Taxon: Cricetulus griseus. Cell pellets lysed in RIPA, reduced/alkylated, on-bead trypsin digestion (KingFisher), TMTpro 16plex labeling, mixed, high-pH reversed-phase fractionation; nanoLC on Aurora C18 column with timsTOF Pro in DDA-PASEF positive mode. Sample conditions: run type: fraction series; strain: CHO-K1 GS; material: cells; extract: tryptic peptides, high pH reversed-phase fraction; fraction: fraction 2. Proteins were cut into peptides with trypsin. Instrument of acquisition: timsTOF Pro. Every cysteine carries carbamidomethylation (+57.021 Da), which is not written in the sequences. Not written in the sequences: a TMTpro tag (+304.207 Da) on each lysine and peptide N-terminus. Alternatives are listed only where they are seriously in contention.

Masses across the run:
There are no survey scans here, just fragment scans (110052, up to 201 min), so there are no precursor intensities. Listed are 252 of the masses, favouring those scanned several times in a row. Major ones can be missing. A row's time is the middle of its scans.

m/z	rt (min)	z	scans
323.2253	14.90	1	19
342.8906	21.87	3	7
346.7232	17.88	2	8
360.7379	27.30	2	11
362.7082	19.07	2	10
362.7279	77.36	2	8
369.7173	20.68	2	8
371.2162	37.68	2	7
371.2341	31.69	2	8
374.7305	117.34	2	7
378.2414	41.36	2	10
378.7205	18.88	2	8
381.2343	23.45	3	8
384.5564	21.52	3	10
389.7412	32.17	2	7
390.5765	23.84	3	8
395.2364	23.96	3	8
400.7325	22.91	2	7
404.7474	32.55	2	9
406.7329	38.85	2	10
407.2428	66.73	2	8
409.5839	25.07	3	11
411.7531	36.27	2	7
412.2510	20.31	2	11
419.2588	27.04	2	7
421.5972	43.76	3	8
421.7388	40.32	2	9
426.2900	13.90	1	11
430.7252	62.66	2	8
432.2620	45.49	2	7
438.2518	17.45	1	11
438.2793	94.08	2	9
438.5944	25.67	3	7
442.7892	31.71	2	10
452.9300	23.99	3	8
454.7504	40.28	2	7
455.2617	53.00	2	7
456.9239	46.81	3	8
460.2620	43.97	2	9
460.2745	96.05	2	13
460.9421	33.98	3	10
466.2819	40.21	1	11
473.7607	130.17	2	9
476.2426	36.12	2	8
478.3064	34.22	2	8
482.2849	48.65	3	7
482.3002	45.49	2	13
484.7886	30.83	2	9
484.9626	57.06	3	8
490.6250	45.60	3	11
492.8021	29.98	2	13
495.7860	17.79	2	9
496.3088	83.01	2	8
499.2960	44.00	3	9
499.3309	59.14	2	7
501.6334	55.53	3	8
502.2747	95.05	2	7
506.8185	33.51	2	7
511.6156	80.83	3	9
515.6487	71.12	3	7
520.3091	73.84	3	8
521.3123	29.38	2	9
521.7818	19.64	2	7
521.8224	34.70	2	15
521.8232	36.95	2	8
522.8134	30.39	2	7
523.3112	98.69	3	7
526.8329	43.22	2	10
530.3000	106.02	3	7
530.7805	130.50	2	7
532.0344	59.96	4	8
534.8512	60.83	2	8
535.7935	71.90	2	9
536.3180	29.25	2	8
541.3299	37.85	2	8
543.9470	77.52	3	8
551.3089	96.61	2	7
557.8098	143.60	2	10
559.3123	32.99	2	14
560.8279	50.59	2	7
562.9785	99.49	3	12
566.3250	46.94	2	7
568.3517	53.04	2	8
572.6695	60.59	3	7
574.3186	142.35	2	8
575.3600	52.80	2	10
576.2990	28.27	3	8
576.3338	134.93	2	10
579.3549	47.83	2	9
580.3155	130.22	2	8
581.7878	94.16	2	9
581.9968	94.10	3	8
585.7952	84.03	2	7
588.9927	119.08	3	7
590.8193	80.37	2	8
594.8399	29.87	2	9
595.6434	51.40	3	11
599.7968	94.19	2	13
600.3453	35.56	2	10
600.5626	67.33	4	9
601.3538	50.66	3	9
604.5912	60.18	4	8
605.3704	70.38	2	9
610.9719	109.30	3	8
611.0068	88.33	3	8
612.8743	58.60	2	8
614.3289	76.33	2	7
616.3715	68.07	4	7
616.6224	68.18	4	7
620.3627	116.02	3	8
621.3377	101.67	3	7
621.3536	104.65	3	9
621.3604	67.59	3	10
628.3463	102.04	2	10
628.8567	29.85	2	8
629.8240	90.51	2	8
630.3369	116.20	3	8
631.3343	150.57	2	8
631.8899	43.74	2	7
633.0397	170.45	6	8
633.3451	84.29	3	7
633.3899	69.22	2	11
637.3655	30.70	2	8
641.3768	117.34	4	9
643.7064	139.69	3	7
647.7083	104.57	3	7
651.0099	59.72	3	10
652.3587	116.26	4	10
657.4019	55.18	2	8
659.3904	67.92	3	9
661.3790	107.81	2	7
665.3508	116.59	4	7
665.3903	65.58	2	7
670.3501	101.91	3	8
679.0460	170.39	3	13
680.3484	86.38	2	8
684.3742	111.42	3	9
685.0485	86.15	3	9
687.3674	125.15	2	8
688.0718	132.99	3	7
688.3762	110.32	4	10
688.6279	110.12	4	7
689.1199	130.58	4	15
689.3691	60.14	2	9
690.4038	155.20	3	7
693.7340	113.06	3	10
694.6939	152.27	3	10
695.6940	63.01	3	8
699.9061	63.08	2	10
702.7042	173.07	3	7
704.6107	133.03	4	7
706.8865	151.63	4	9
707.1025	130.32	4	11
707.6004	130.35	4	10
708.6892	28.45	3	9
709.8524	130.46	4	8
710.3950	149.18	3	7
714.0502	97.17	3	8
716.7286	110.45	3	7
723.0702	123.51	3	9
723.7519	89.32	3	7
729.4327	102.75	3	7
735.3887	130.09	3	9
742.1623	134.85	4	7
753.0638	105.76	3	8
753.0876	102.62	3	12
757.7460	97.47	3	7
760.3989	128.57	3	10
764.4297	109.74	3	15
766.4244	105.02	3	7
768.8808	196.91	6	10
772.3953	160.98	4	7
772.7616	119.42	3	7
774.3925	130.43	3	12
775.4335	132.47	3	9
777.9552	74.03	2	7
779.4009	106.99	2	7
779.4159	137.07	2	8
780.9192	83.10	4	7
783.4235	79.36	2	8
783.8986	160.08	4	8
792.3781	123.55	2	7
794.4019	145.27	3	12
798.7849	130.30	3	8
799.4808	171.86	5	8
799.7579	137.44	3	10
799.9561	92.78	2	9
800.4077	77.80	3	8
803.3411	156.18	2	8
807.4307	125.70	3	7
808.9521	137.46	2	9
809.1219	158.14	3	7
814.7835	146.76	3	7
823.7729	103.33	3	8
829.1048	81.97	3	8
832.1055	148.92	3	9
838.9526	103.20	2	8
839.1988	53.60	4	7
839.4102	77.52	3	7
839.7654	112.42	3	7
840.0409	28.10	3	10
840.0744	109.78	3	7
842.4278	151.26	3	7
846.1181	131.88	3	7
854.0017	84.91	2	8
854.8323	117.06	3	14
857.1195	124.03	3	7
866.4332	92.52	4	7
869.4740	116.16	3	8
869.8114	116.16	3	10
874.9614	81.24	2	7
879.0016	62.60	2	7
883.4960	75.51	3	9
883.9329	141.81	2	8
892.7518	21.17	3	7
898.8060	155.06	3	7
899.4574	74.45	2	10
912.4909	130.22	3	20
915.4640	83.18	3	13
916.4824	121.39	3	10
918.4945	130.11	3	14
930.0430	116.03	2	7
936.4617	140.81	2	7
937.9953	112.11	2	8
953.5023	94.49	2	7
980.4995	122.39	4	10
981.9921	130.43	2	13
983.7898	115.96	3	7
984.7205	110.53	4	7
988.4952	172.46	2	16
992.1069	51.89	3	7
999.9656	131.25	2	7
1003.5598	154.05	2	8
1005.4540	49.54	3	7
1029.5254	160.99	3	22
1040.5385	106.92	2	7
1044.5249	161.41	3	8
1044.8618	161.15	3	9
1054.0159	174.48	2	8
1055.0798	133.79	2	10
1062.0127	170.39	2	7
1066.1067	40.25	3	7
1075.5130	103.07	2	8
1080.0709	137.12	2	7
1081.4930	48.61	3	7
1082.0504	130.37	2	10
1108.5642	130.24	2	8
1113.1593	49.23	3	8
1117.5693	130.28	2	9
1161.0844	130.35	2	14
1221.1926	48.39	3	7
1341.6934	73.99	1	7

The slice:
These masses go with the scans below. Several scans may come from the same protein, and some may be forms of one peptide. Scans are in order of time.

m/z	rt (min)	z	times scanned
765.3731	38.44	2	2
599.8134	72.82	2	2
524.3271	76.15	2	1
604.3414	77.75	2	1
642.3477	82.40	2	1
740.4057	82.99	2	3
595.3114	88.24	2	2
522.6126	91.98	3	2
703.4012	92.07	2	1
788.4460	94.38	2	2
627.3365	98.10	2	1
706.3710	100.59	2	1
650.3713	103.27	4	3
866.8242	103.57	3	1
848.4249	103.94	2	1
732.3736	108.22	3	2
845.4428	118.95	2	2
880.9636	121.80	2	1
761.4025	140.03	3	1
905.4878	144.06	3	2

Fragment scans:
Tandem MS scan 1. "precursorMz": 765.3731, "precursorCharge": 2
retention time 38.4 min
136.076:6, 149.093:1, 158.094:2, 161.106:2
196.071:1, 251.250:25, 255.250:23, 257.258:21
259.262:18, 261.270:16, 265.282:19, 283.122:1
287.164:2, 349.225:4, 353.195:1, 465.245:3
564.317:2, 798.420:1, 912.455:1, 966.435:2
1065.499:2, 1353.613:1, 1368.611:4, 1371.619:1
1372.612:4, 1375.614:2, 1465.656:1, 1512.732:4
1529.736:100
Peptide call: CVAYNNQSNR (good, 90%)
Explained peaks: imm. Y = 136.076 | y1-NH3 = 158.094 | b1 = 465.245 | b2 = 564.317 | b4 = 798.420 | b5 = 912.455 | y8 = 966.435 | y9 = 1065.499 | parent = 1529.736

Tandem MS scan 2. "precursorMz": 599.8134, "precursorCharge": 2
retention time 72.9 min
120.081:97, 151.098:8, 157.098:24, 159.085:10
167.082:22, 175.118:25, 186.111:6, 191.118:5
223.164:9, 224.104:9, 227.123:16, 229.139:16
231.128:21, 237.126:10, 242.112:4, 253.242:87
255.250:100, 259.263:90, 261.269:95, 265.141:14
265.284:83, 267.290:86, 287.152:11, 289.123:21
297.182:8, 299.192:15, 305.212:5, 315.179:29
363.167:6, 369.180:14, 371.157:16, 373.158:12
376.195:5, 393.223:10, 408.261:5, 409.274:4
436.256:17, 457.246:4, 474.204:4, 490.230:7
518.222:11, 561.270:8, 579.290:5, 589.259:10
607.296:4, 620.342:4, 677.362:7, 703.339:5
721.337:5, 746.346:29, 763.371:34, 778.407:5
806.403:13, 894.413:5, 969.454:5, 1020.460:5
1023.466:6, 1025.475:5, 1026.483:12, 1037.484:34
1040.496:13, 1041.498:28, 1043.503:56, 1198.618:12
Peptide call: MPSGEFAR (firm, 98%)
Explained peaks: imm. F = 120.081 | y1 = 175.118 | whole tag = 305.212 | y3-NH3 = 376.195 | y3 = 393.223 | a1 = 408.261 | b1 = 436.256 | y5-H2O = 561.270 | y5 = 579.290 | b3 = 620.342 | b4 = 677.362 | y7-NH3 = 746.346 | y7 = 763.371 | a5 = 778.407 | b5 = 806.403 | parent = 1198.618

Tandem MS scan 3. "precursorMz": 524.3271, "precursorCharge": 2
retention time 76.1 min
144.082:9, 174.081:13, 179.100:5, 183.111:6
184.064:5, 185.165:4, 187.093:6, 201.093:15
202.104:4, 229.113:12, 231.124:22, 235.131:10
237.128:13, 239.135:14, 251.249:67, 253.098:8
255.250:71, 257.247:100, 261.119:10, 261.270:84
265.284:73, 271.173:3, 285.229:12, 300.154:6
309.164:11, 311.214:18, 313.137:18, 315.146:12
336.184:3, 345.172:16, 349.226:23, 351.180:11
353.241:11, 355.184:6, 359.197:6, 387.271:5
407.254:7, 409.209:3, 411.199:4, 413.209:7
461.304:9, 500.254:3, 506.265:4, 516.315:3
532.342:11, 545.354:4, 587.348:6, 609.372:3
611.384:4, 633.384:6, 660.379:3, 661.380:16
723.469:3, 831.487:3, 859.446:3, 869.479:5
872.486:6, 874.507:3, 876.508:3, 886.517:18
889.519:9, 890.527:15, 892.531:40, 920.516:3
Peptide call: GVAEVLR (good, 85%)
Explained peaks: y2-NH3 = 271.173 | y3 = 387.271 | b2 = 461.304 | y4 = 516.315 | b3 = 532.342 | y5 = 587.348 | a4 = 633.384 | b4 = 661.380

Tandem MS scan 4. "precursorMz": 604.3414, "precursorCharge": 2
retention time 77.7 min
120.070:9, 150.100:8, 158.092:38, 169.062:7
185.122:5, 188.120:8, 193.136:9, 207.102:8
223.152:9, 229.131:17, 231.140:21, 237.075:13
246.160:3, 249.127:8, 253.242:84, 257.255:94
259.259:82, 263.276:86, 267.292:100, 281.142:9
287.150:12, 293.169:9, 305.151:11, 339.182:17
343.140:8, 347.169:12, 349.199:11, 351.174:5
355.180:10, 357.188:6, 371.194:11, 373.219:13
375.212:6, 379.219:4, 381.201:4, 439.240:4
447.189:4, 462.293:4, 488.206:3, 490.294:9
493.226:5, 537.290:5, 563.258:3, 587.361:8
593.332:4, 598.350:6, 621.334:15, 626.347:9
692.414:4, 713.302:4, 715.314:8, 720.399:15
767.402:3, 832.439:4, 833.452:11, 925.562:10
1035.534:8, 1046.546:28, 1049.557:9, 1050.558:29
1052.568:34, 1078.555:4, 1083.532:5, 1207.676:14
Peptide call: ANMVLEAR (good, 90%)
Explained peaks: y1-NH3 = 158.092 | y2-NH3 = 229.131 | y2 = 246.160 | y3-H2O = 357.188 | a2 = 462.293 | b2 = 490.294 | y5 = 587.361 | a3 = 593.332 | b3 = 621.334 | a4 = 692.414 | b4 = 720.399 | y7 = 832.439 | parent = 1207.676

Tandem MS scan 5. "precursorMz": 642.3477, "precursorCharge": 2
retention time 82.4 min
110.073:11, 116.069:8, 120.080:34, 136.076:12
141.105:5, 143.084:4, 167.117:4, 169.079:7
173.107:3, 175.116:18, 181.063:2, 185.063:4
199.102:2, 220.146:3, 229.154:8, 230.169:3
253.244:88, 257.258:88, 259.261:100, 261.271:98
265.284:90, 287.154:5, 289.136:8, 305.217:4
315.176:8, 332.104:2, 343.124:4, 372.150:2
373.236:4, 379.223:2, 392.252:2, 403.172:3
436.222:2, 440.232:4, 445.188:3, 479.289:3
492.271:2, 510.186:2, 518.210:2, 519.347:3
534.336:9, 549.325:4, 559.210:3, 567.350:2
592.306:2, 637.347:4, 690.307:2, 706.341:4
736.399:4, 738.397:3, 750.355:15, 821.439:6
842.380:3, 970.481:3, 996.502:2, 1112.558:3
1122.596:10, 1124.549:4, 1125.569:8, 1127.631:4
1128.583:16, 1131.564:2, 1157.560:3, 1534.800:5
Peptide call: NESDVFLR (tentative, 40%)
Explained peaks: imm. F = 120.080 | y1 = 175.116 | y4 = 534.336 | y6 = 736.399 | b4 = 750.355 | b6 = 996.502

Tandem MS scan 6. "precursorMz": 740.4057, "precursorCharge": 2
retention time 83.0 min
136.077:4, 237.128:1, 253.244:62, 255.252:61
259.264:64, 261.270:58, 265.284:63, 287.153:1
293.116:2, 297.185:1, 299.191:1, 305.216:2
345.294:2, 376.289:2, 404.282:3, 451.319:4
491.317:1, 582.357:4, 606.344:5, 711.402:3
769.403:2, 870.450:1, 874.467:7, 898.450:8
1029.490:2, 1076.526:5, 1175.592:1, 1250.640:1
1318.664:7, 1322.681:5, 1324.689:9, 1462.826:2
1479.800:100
Peptide call: VSDYEMK (good, 90%)
Explained peaks: imm. Y = 136.077 | whole tag = 305.216 | a1 = 376.289 | b1 = 404.282 | y1 = 451.319 | b2 = 491.317 | y2 = 582.357 | b3 = 606.344 | y3 = 711.402 | b4 = 769.403 | a5 = 870.450 | y4 = 874.467 | b5 = 898.450 | b6 = 1029.490 | y6 = 1076.526 | parent = 1479.800

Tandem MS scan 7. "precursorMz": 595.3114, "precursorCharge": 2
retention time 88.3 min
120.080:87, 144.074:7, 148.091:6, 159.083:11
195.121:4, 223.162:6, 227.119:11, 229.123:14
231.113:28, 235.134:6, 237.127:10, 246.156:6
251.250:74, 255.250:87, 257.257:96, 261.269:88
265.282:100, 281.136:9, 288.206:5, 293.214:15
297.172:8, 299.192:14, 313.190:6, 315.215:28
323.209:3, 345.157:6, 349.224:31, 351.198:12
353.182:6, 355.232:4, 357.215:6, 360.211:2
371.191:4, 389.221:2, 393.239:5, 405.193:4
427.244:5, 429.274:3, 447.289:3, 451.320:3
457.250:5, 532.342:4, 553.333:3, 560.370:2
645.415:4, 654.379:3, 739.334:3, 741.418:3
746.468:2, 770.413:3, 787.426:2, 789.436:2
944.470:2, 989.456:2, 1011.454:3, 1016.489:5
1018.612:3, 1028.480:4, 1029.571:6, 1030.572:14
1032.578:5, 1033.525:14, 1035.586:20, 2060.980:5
Peptide call: FTEFDAR (fair, 80%)
Explained peaks: imm. F = 120.080 | y2 = 246.156 | b2 = 553.333 | a3 = 654.379 | b5 = 944.470

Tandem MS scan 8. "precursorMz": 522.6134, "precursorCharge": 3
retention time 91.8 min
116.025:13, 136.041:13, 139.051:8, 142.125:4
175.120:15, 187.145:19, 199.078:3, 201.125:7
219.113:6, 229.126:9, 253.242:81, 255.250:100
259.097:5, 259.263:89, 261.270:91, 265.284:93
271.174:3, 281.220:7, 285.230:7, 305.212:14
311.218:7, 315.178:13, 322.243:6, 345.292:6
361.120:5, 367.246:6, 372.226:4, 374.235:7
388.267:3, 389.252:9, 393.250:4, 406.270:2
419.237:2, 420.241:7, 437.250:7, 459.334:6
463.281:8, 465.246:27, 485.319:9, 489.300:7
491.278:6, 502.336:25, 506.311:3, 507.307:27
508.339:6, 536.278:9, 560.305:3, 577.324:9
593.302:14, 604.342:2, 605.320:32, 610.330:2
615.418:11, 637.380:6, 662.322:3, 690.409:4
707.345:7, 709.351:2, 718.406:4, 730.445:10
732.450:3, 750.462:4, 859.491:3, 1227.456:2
Peptide call: CAGNEDIITLR (firm, 99%)
Explained peaks: y1 = 175.120 | y2-NH3 = 271.174 | whole tag = 305.212 | y3-NH3 = 372.226 | y3 = 389.252 | a1 = 437.250 | b1 = 465.246 | y4 = 502.336 | b2 = 536.278 | b3 = 593.302 | y5 = 615.418 | b4 = 707.345 | y6 = 730.445 | y7 = 859.491

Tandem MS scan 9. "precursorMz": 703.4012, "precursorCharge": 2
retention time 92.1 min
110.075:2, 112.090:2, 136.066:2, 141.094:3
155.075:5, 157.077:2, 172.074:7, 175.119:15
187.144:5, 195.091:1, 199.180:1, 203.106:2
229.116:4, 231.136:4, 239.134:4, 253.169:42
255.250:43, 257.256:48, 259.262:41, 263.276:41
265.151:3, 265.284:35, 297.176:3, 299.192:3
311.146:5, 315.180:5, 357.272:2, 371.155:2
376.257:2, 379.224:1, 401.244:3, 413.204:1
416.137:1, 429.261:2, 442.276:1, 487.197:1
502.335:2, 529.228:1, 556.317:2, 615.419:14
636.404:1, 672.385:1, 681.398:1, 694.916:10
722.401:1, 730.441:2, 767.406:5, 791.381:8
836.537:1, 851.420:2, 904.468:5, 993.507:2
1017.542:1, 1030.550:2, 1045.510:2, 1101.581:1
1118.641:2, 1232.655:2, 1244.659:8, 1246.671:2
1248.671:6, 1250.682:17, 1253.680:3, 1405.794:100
Compared with scan 8, this peptide measures about 160.03 Da lighter. Recurring here: scan 8's y1, y4, y5 and y6. Shifted by that mass: scan 8's b2 to 376.257 (b1 here).
Peptide call: AGNEDIITLR (fair, 80%)
Explained peaks: y1 = 175.119 | b1 = 376.257 | y4 = 502.335 | y5 = 615.419 | y6 = 730.441 | b5 = 791.381 | b6 = 904.468 | b7 = 1017.542 | y9 = 1030.550 | b8-NH3 = 1101.581 | parent = 1405.794

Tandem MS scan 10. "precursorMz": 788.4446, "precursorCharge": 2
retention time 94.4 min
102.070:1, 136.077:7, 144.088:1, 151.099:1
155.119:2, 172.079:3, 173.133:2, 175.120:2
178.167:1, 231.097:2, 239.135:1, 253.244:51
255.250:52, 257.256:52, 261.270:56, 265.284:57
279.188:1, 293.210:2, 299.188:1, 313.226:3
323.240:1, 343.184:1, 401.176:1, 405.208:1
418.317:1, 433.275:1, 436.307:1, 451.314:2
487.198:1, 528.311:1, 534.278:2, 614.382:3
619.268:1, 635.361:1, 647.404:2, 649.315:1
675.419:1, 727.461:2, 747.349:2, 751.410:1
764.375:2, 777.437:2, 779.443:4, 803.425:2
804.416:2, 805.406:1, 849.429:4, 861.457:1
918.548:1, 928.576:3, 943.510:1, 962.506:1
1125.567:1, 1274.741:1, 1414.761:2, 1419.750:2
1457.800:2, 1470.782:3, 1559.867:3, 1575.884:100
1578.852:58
Peptide call: NDDSLLYK (good, 90%)
Explained peaks: imm. Y = 136.077 | y1 = 451.314 | b2 = 534.278 | y2 = 614.382 | b3 = 649.315 | y3 = 727.461 | parent-H2O^2 = 779.443 | b5 = 849.429 | b6 = 962.506 | b7 = 1125.567 | parent = 1575.884

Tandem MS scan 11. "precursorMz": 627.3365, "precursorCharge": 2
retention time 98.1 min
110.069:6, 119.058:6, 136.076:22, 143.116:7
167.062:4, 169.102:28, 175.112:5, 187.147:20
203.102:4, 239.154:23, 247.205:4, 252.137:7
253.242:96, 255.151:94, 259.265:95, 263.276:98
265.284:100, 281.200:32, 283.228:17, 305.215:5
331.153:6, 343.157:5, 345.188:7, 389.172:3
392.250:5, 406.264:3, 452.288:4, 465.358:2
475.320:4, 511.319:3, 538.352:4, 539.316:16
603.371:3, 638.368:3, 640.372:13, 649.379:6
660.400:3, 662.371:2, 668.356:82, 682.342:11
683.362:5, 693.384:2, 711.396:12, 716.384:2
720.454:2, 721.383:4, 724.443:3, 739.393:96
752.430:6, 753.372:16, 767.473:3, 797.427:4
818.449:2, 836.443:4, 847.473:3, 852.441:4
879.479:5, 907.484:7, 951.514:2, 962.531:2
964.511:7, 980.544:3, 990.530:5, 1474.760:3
Peptide call: SFEAPATIN (good, 95%)
Explained peaks: whole tag = 305.215 | b1 = 392.250 | a2 = 511.319 | b2 = 539.316 | b3 = 668.356 | a4 = 711.396 | b4-H2O = 721.383 | b4 = 739.393 | b5 = 836.443 | b6 = 907.484 | b7-H2O = 990.530

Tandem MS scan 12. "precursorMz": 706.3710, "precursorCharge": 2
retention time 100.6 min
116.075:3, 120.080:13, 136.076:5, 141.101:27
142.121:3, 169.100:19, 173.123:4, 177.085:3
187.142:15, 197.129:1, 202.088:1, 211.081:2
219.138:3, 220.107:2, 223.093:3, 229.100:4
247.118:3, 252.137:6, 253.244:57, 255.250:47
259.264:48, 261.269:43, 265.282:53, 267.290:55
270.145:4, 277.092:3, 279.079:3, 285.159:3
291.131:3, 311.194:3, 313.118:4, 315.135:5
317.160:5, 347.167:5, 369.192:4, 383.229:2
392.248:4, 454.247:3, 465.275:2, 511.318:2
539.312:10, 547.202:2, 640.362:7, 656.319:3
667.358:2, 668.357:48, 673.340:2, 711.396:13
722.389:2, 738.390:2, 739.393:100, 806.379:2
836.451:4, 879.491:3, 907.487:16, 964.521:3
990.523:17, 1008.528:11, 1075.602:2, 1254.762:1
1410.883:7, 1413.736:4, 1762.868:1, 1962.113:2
Compared with scan 11, this peptide measures about 158.07 Da heavier. Recurring here: that scan's b1, b2, b3, b4, b5 and b6.
Peptide call: SFEAPATINSA (firm, 99%)
Explained peaks: imm. F = 120.080 | y2 = 177.085 | internal PAT = 270.145 | y3 = 291.131 | internal PATI = 383.229 | b1 = 392.248 | a2 = 511.318 | b2 = 539.312 | a3 = 640.362 | y7-NH3 = 656.319 | b3 = 668.357 | y7 = 673.340 | a4 = 711.396 | b4 = 739.393 | b5 = 836.451 | a6 = 879.491 | b6 = 907.487 | b7-H2O = 990.523 | b7 = 1008.528

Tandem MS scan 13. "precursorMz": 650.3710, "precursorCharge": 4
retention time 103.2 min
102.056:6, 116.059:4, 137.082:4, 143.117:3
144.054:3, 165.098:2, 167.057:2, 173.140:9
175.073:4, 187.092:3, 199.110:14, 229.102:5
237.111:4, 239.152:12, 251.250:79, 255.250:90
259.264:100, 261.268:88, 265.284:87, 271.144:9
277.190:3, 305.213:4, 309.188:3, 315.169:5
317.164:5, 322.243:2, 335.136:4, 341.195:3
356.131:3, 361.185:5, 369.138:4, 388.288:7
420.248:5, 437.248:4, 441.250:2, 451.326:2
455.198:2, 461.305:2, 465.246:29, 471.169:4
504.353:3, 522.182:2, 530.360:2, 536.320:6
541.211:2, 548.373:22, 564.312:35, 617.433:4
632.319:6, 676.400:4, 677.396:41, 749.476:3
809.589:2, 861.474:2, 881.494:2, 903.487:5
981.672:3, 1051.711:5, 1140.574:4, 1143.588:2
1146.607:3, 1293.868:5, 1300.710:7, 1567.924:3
Peptide call: CVLPEEDSAELAKPK (firm, 99%)
Explained peaks: imm. E = 102.056 | whole tag = 305.213 | a1 = 437.248 | b1 = 465.246 | y2-H2O = 530.360 | a2 = 536.320 | y2 = 548.373 | b2 = 564.312 | b3 = 677.396 | b5 = 903.487 | y4 = 1051.711

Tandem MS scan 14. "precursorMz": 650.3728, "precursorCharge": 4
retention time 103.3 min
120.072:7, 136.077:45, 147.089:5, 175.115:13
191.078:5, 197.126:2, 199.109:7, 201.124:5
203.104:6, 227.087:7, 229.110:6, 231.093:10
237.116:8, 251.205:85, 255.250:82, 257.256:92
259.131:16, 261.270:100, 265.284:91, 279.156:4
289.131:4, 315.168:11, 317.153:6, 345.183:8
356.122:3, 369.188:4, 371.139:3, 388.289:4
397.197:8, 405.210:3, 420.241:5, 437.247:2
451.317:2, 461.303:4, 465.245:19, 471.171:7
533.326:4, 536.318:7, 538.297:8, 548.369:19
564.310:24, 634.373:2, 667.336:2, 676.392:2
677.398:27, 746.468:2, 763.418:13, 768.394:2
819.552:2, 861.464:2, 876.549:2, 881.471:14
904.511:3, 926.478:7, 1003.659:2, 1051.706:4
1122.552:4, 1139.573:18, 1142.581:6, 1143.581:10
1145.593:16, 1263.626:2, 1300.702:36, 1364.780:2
The same precursor as scan 13 and at about the same time. Shared peaks include that scan's b1, b2, b3, y2 and y4.
Peptide call: CVLPEEDSAELAKPK (good, 90%)
Explained peaks: a1 = 437.247 | y1 = 451.317 | b1 = 465.245 | a2 = 536.318 | y2 = 548.369 | b2 = 564.310 | b3 = 677.398 | y4 = 1051.706
Probable second peptide in the scan: DLTEYLSR (2+, m/z 650.86): b2 = 533.326 | y4 = 538.297 | b3 = 634.373 | y5 = 667.336 | y7 = 881.471 | b5 = 926.478

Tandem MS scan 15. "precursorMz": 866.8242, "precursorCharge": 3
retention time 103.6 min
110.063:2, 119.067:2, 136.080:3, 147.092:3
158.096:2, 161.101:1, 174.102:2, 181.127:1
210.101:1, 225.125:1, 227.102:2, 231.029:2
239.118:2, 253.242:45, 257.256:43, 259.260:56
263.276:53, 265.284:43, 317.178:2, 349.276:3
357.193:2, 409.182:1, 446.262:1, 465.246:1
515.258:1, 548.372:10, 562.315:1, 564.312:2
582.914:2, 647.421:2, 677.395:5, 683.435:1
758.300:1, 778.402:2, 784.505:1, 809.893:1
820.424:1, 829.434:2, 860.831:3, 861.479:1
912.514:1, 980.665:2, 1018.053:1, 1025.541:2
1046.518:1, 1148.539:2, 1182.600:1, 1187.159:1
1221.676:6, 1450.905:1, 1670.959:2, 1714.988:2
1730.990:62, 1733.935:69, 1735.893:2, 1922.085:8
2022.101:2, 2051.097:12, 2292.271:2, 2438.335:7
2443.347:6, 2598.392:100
The same neutral mass as scan 13, in a different charge state and at about the same time. Shared peaks include scan 13's b1, b2, b3 and y2.
Peptide call: CVLPEEDSAELAKPK (good, 90%)
Explained peaks: b1 = 465.246 | y2 = 548.372 | b2 = 564.312 | y6^2 = 647.421 | b3 = 677.395 | parent-H2O^3 = 860.831 | y3 = 980.665 | y12 = 1922.085 | b13 = 2051.097

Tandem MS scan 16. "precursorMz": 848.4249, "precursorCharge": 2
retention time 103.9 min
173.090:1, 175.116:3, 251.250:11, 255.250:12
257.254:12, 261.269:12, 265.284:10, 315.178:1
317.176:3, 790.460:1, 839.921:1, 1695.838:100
Peptide call: ATEALCWAEGQR (tentative, 60%)
Explained peaks: y1 = 175.116 | b5 = 790.460 | parent-NH3^2 = 839.921 | parent = 1695.838

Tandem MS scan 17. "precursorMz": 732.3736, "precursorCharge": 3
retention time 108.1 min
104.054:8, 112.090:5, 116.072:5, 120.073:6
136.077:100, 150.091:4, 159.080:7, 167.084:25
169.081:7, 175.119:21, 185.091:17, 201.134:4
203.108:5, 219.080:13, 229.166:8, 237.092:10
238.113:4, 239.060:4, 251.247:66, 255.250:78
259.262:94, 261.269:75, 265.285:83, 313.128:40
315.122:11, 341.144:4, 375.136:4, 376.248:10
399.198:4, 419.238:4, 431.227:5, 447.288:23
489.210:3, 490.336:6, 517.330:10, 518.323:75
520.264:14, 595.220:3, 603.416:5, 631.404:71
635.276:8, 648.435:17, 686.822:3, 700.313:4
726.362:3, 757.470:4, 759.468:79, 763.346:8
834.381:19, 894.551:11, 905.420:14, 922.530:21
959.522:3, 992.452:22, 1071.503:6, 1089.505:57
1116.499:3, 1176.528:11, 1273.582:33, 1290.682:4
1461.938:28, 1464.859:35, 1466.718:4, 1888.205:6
Peptide call: AAALQYPSPSAAQDMVDR (firm, 99%)
Explained peaks: imm. M = 104.054 | imm. Y = 136.077 | y1 = 175.119 | internal PS = 185.091 | b1 = 376.248 | b2 = 447.288 | a3 = 490.336 | b3 = 518.323 | y4 = 520.264 | a4 = 603.416 | b4 = 631.404 | y5 = 635.276 | parent-H2O^3 = 726.362 | b5 = 759.468 | y6 = 763.346 | y7 = 834.381 | y8 = 905.420 | b6 = 922.530 | y9 = 992.452 | y10-H2O = 1071.503 | y10 = 1089.505 | y11 = 1176.528 | y12 = 1273.582 | b10 = 1290.682

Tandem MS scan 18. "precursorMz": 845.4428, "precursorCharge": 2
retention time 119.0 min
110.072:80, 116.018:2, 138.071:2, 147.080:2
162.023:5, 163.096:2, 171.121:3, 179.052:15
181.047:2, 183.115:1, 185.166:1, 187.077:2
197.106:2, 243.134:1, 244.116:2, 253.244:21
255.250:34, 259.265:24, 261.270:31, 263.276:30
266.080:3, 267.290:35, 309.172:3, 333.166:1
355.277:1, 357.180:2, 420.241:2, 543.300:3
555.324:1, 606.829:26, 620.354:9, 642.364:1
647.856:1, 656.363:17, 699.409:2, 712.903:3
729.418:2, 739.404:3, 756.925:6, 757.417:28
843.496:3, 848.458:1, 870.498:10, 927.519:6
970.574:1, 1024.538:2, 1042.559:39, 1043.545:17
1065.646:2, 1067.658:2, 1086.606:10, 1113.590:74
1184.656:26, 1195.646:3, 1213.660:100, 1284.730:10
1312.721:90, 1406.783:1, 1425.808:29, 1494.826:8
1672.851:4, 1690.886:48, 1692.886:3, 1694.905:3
Peptide call: DLSHIGDAVVISC (firm, 99%)
Explained peaks: imm. H = 110.072 | y1 = 179.052 | y2 = 266.080 | b1 = 420.241 | b9^2 = 606.829 | b3 = 620.354 | b10^2 = 656.363 | b11^2 = 712.903 | a4 = 729.418 | b4-H2O = 739.404 | b4 = 757.417 | b5 = 870.498 | b6 = 927.519 | b7-H2O = 1024.538 | b7 = 1042.559 | b8 = 1113.590 | b11-H2O = 1406.783

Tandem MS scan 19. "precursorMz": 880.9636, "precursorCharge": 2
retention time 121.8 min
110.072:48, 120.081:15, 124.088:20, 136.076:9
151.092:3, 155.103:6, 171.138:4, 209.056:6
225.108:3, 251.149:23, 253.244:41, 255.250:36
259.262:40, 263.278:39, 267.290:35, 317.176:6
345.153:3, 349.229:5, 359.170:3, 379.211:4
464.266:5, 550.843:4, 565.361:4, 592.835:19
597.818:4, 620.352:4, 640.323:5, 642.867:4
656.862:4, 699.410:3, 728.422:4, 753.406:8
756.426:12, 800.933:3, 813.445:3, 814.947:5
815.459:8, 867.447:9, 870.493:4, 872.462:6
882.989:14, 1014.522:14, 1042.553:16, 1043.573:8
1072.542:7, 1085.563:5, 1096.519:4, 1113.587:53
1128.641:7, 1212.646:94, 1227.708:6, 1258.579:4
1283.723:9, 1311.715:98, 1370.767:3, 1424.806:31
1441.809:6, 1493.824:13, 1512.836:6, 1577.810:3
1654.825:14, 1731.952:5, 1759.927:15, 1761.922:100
Compared with scan 18, the neutral mass is about 71.04 Da heavier. The peaks in common include scan 18's b3, b5, b7 and b8.
Peptide call: DLSHIGDAVVISCA (firm, 99%)
Explained peaks: imm. H = 110.072 | b9-H2O^2 = 597.818 | b3 = 620.352 | b12^2 = 756.426 | b5 = 870.493 | parent-NH3^2 = 872.462 | b7 = 1042.553 | b8 = 1113.587 | b9 = 1212.646 | a10 = 1283.723 | b10 = 1311.715 | b11 = 1424.806 | b12-H2O = 1493.824

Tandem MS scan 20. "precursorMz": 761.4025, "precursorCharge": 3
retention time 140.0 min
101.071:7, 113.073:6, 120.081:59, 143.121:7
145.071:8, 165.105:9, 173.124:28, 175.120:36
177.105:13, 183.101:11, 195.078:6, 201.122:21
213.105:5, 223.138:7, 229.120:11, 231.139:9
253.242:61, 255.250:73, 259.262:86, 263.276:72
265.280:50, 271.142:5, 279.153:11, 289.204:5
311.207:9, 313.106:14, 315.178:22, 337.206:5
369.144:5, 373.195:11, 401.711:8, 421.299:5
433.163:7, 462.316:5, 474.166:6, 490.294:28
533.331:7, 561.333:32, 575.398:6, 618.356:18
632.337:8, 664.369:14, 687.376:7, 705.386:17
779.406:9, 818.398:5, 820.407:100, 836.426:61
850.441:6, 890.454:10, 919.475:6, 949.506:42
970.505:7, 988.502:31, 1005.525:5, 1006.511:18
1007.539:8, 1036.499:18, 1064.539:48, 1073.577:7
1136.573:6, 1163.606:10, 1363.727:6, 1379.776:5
Peptide call: GQAGSDVSLVDLGFQTDLR (firm, 99%)
Explained peaks: imm. Q = 101.071 | imm. F = 120.081 | y1 = 175.120 | internal SL = 201.122 | internal DL = 229.120 | b2 = 490.294 | a3 = 533.331 | b3 = 561.333 | b4 = 618.356 | y5 = 632.337 | b5-H2O = 687.376 | b5 = 705.386 | y6 = 779.406 | b6 = 820.407 | y7 = 836.426 | b7 = 919.475 | y8 = 949.506 | b8-H2O = 988.502 | b8 = 1006.511 | y9 = 1064.539 | y10 = 1163.606 | y12 = 1363.727

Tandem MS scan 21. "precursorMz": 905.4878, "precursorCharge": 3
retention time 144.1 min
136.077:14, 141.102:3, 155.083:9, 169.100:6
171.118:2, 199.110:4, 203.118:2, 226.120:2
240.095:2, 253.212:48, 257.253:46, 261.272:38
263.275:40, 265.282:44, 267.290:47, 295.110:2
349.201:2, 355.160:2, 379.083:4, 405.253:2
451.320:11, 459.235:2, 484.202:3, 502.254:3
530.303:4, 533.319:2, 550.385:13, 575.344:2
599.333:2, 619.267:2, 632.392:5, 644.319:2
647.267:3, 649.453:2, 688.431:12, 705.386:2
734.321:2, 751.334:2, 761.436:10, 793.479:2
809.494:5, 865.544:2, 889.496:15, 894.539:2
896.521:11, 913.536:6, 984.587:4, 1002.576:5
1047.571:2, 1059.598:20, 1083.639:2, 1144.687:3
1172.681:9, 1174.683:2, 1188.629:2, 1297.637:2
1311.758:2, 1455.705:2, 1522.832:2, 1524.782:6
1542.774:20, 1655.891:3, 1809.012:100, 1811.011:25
Peptide call: LDVEQLGIPEQEYSCVVK (firm, 99%)
Explained peaks: imm. Y = 136.077 | internal PEQ = 355.160 | y4^2 = 405.253 | y1 = 451.320 | internal PEQE = 484.202 | y6^2 = 530.303 | b2 = 533.319 | y2 = 550.385 | b3 = 632.392 | internal PEQEY = 647.267 | y3 = 649.453 | b4 = 761.436 | y4 = 809.494 | b5 = 889.496 | y5 = 896.521 | b6 = 1002.576 | b7 = 1059.598 | a8 = 1144.687 | b8 = 1172.681 | y7 = 1188.629 | y10-H2O = 1524.782 | y10 = 1542.774 | b12 = 1655.891

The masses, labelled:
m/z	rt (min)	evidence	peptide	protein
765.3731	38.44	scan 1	CVAYNNQSNR	Utp4
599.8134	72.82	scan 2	MPSGEFAR	PCNA
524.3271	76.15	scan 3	GVAEVLR	Slc44a2
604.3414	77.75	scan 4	ANMVLEAR	Slc44a2
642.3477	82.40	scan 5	NESDVFLR (only a guess)	Utp4, if the peptide is right
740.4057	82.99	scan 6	VSDYEMK	PCNA
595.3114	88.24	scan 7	FTEFDAR (uncertain)	Chromodomain-helicase-DNA-binding protein 2 (A0A061II64), if the peptide is right
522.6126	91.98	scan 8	CAGNEDIITLR	PCNA
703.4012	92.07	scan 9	AGNEDIITLR (uncertain)	PCNA, if the peptide is right
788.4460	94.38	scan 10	NDDSLLYK	Chromodomain-helicase-DNA-binding protein 2 (A0A061II64)
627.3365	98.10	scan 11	SFEAPATIN	Strap
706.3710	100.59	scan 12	SFEAPATINSA	Strap
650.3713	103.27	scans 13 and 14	CVLPEEDSAELAKPK	Strap
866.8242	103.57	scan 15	CVLPEEDSAELAKPK	Strap
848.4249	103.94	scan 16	ATEALCWAEGQR (uncertain)	Utp4, if the peptide is right
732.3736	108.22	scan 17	AAALQYPSPSAAQDMVDR	Bcar1
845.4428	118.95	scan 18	DLSHIGDAVVISC	PCNA
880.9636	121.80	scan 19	DLSHIGDAVVISCA	PCNA
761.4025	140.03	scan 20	GQAGSDVSLVDLGFQTDLR	Slc44a2
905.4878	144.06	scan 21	LDVEQLGIPEQEYSCVVK	PCNA

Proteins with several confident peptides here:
- Scans 2, 6, 8, 18, 19 and 21: 6 peptides of Proliferating cell nuclear antigen (PCNA, P57761). These scans cover residues 81-91, 111-117, 121-146 and 150-163 of its 261 residues. Scan 9 may belong here too.
- Scans 3, 4 and 20: 3 peptides of Choline transporter-like protein (Slc44a2, A0A9J7GVS2). These scans cover residues 171-177, 234-241 and 311-329 of its 733 residues.
- Scans 11, 12, 13, 14 and 15: 3 peptides of Serine-threonine kinase receptor-associated protein (Strap, A0A8C2LHH8). These scans cover residues 219-229 and 305-319 of its 350 residues.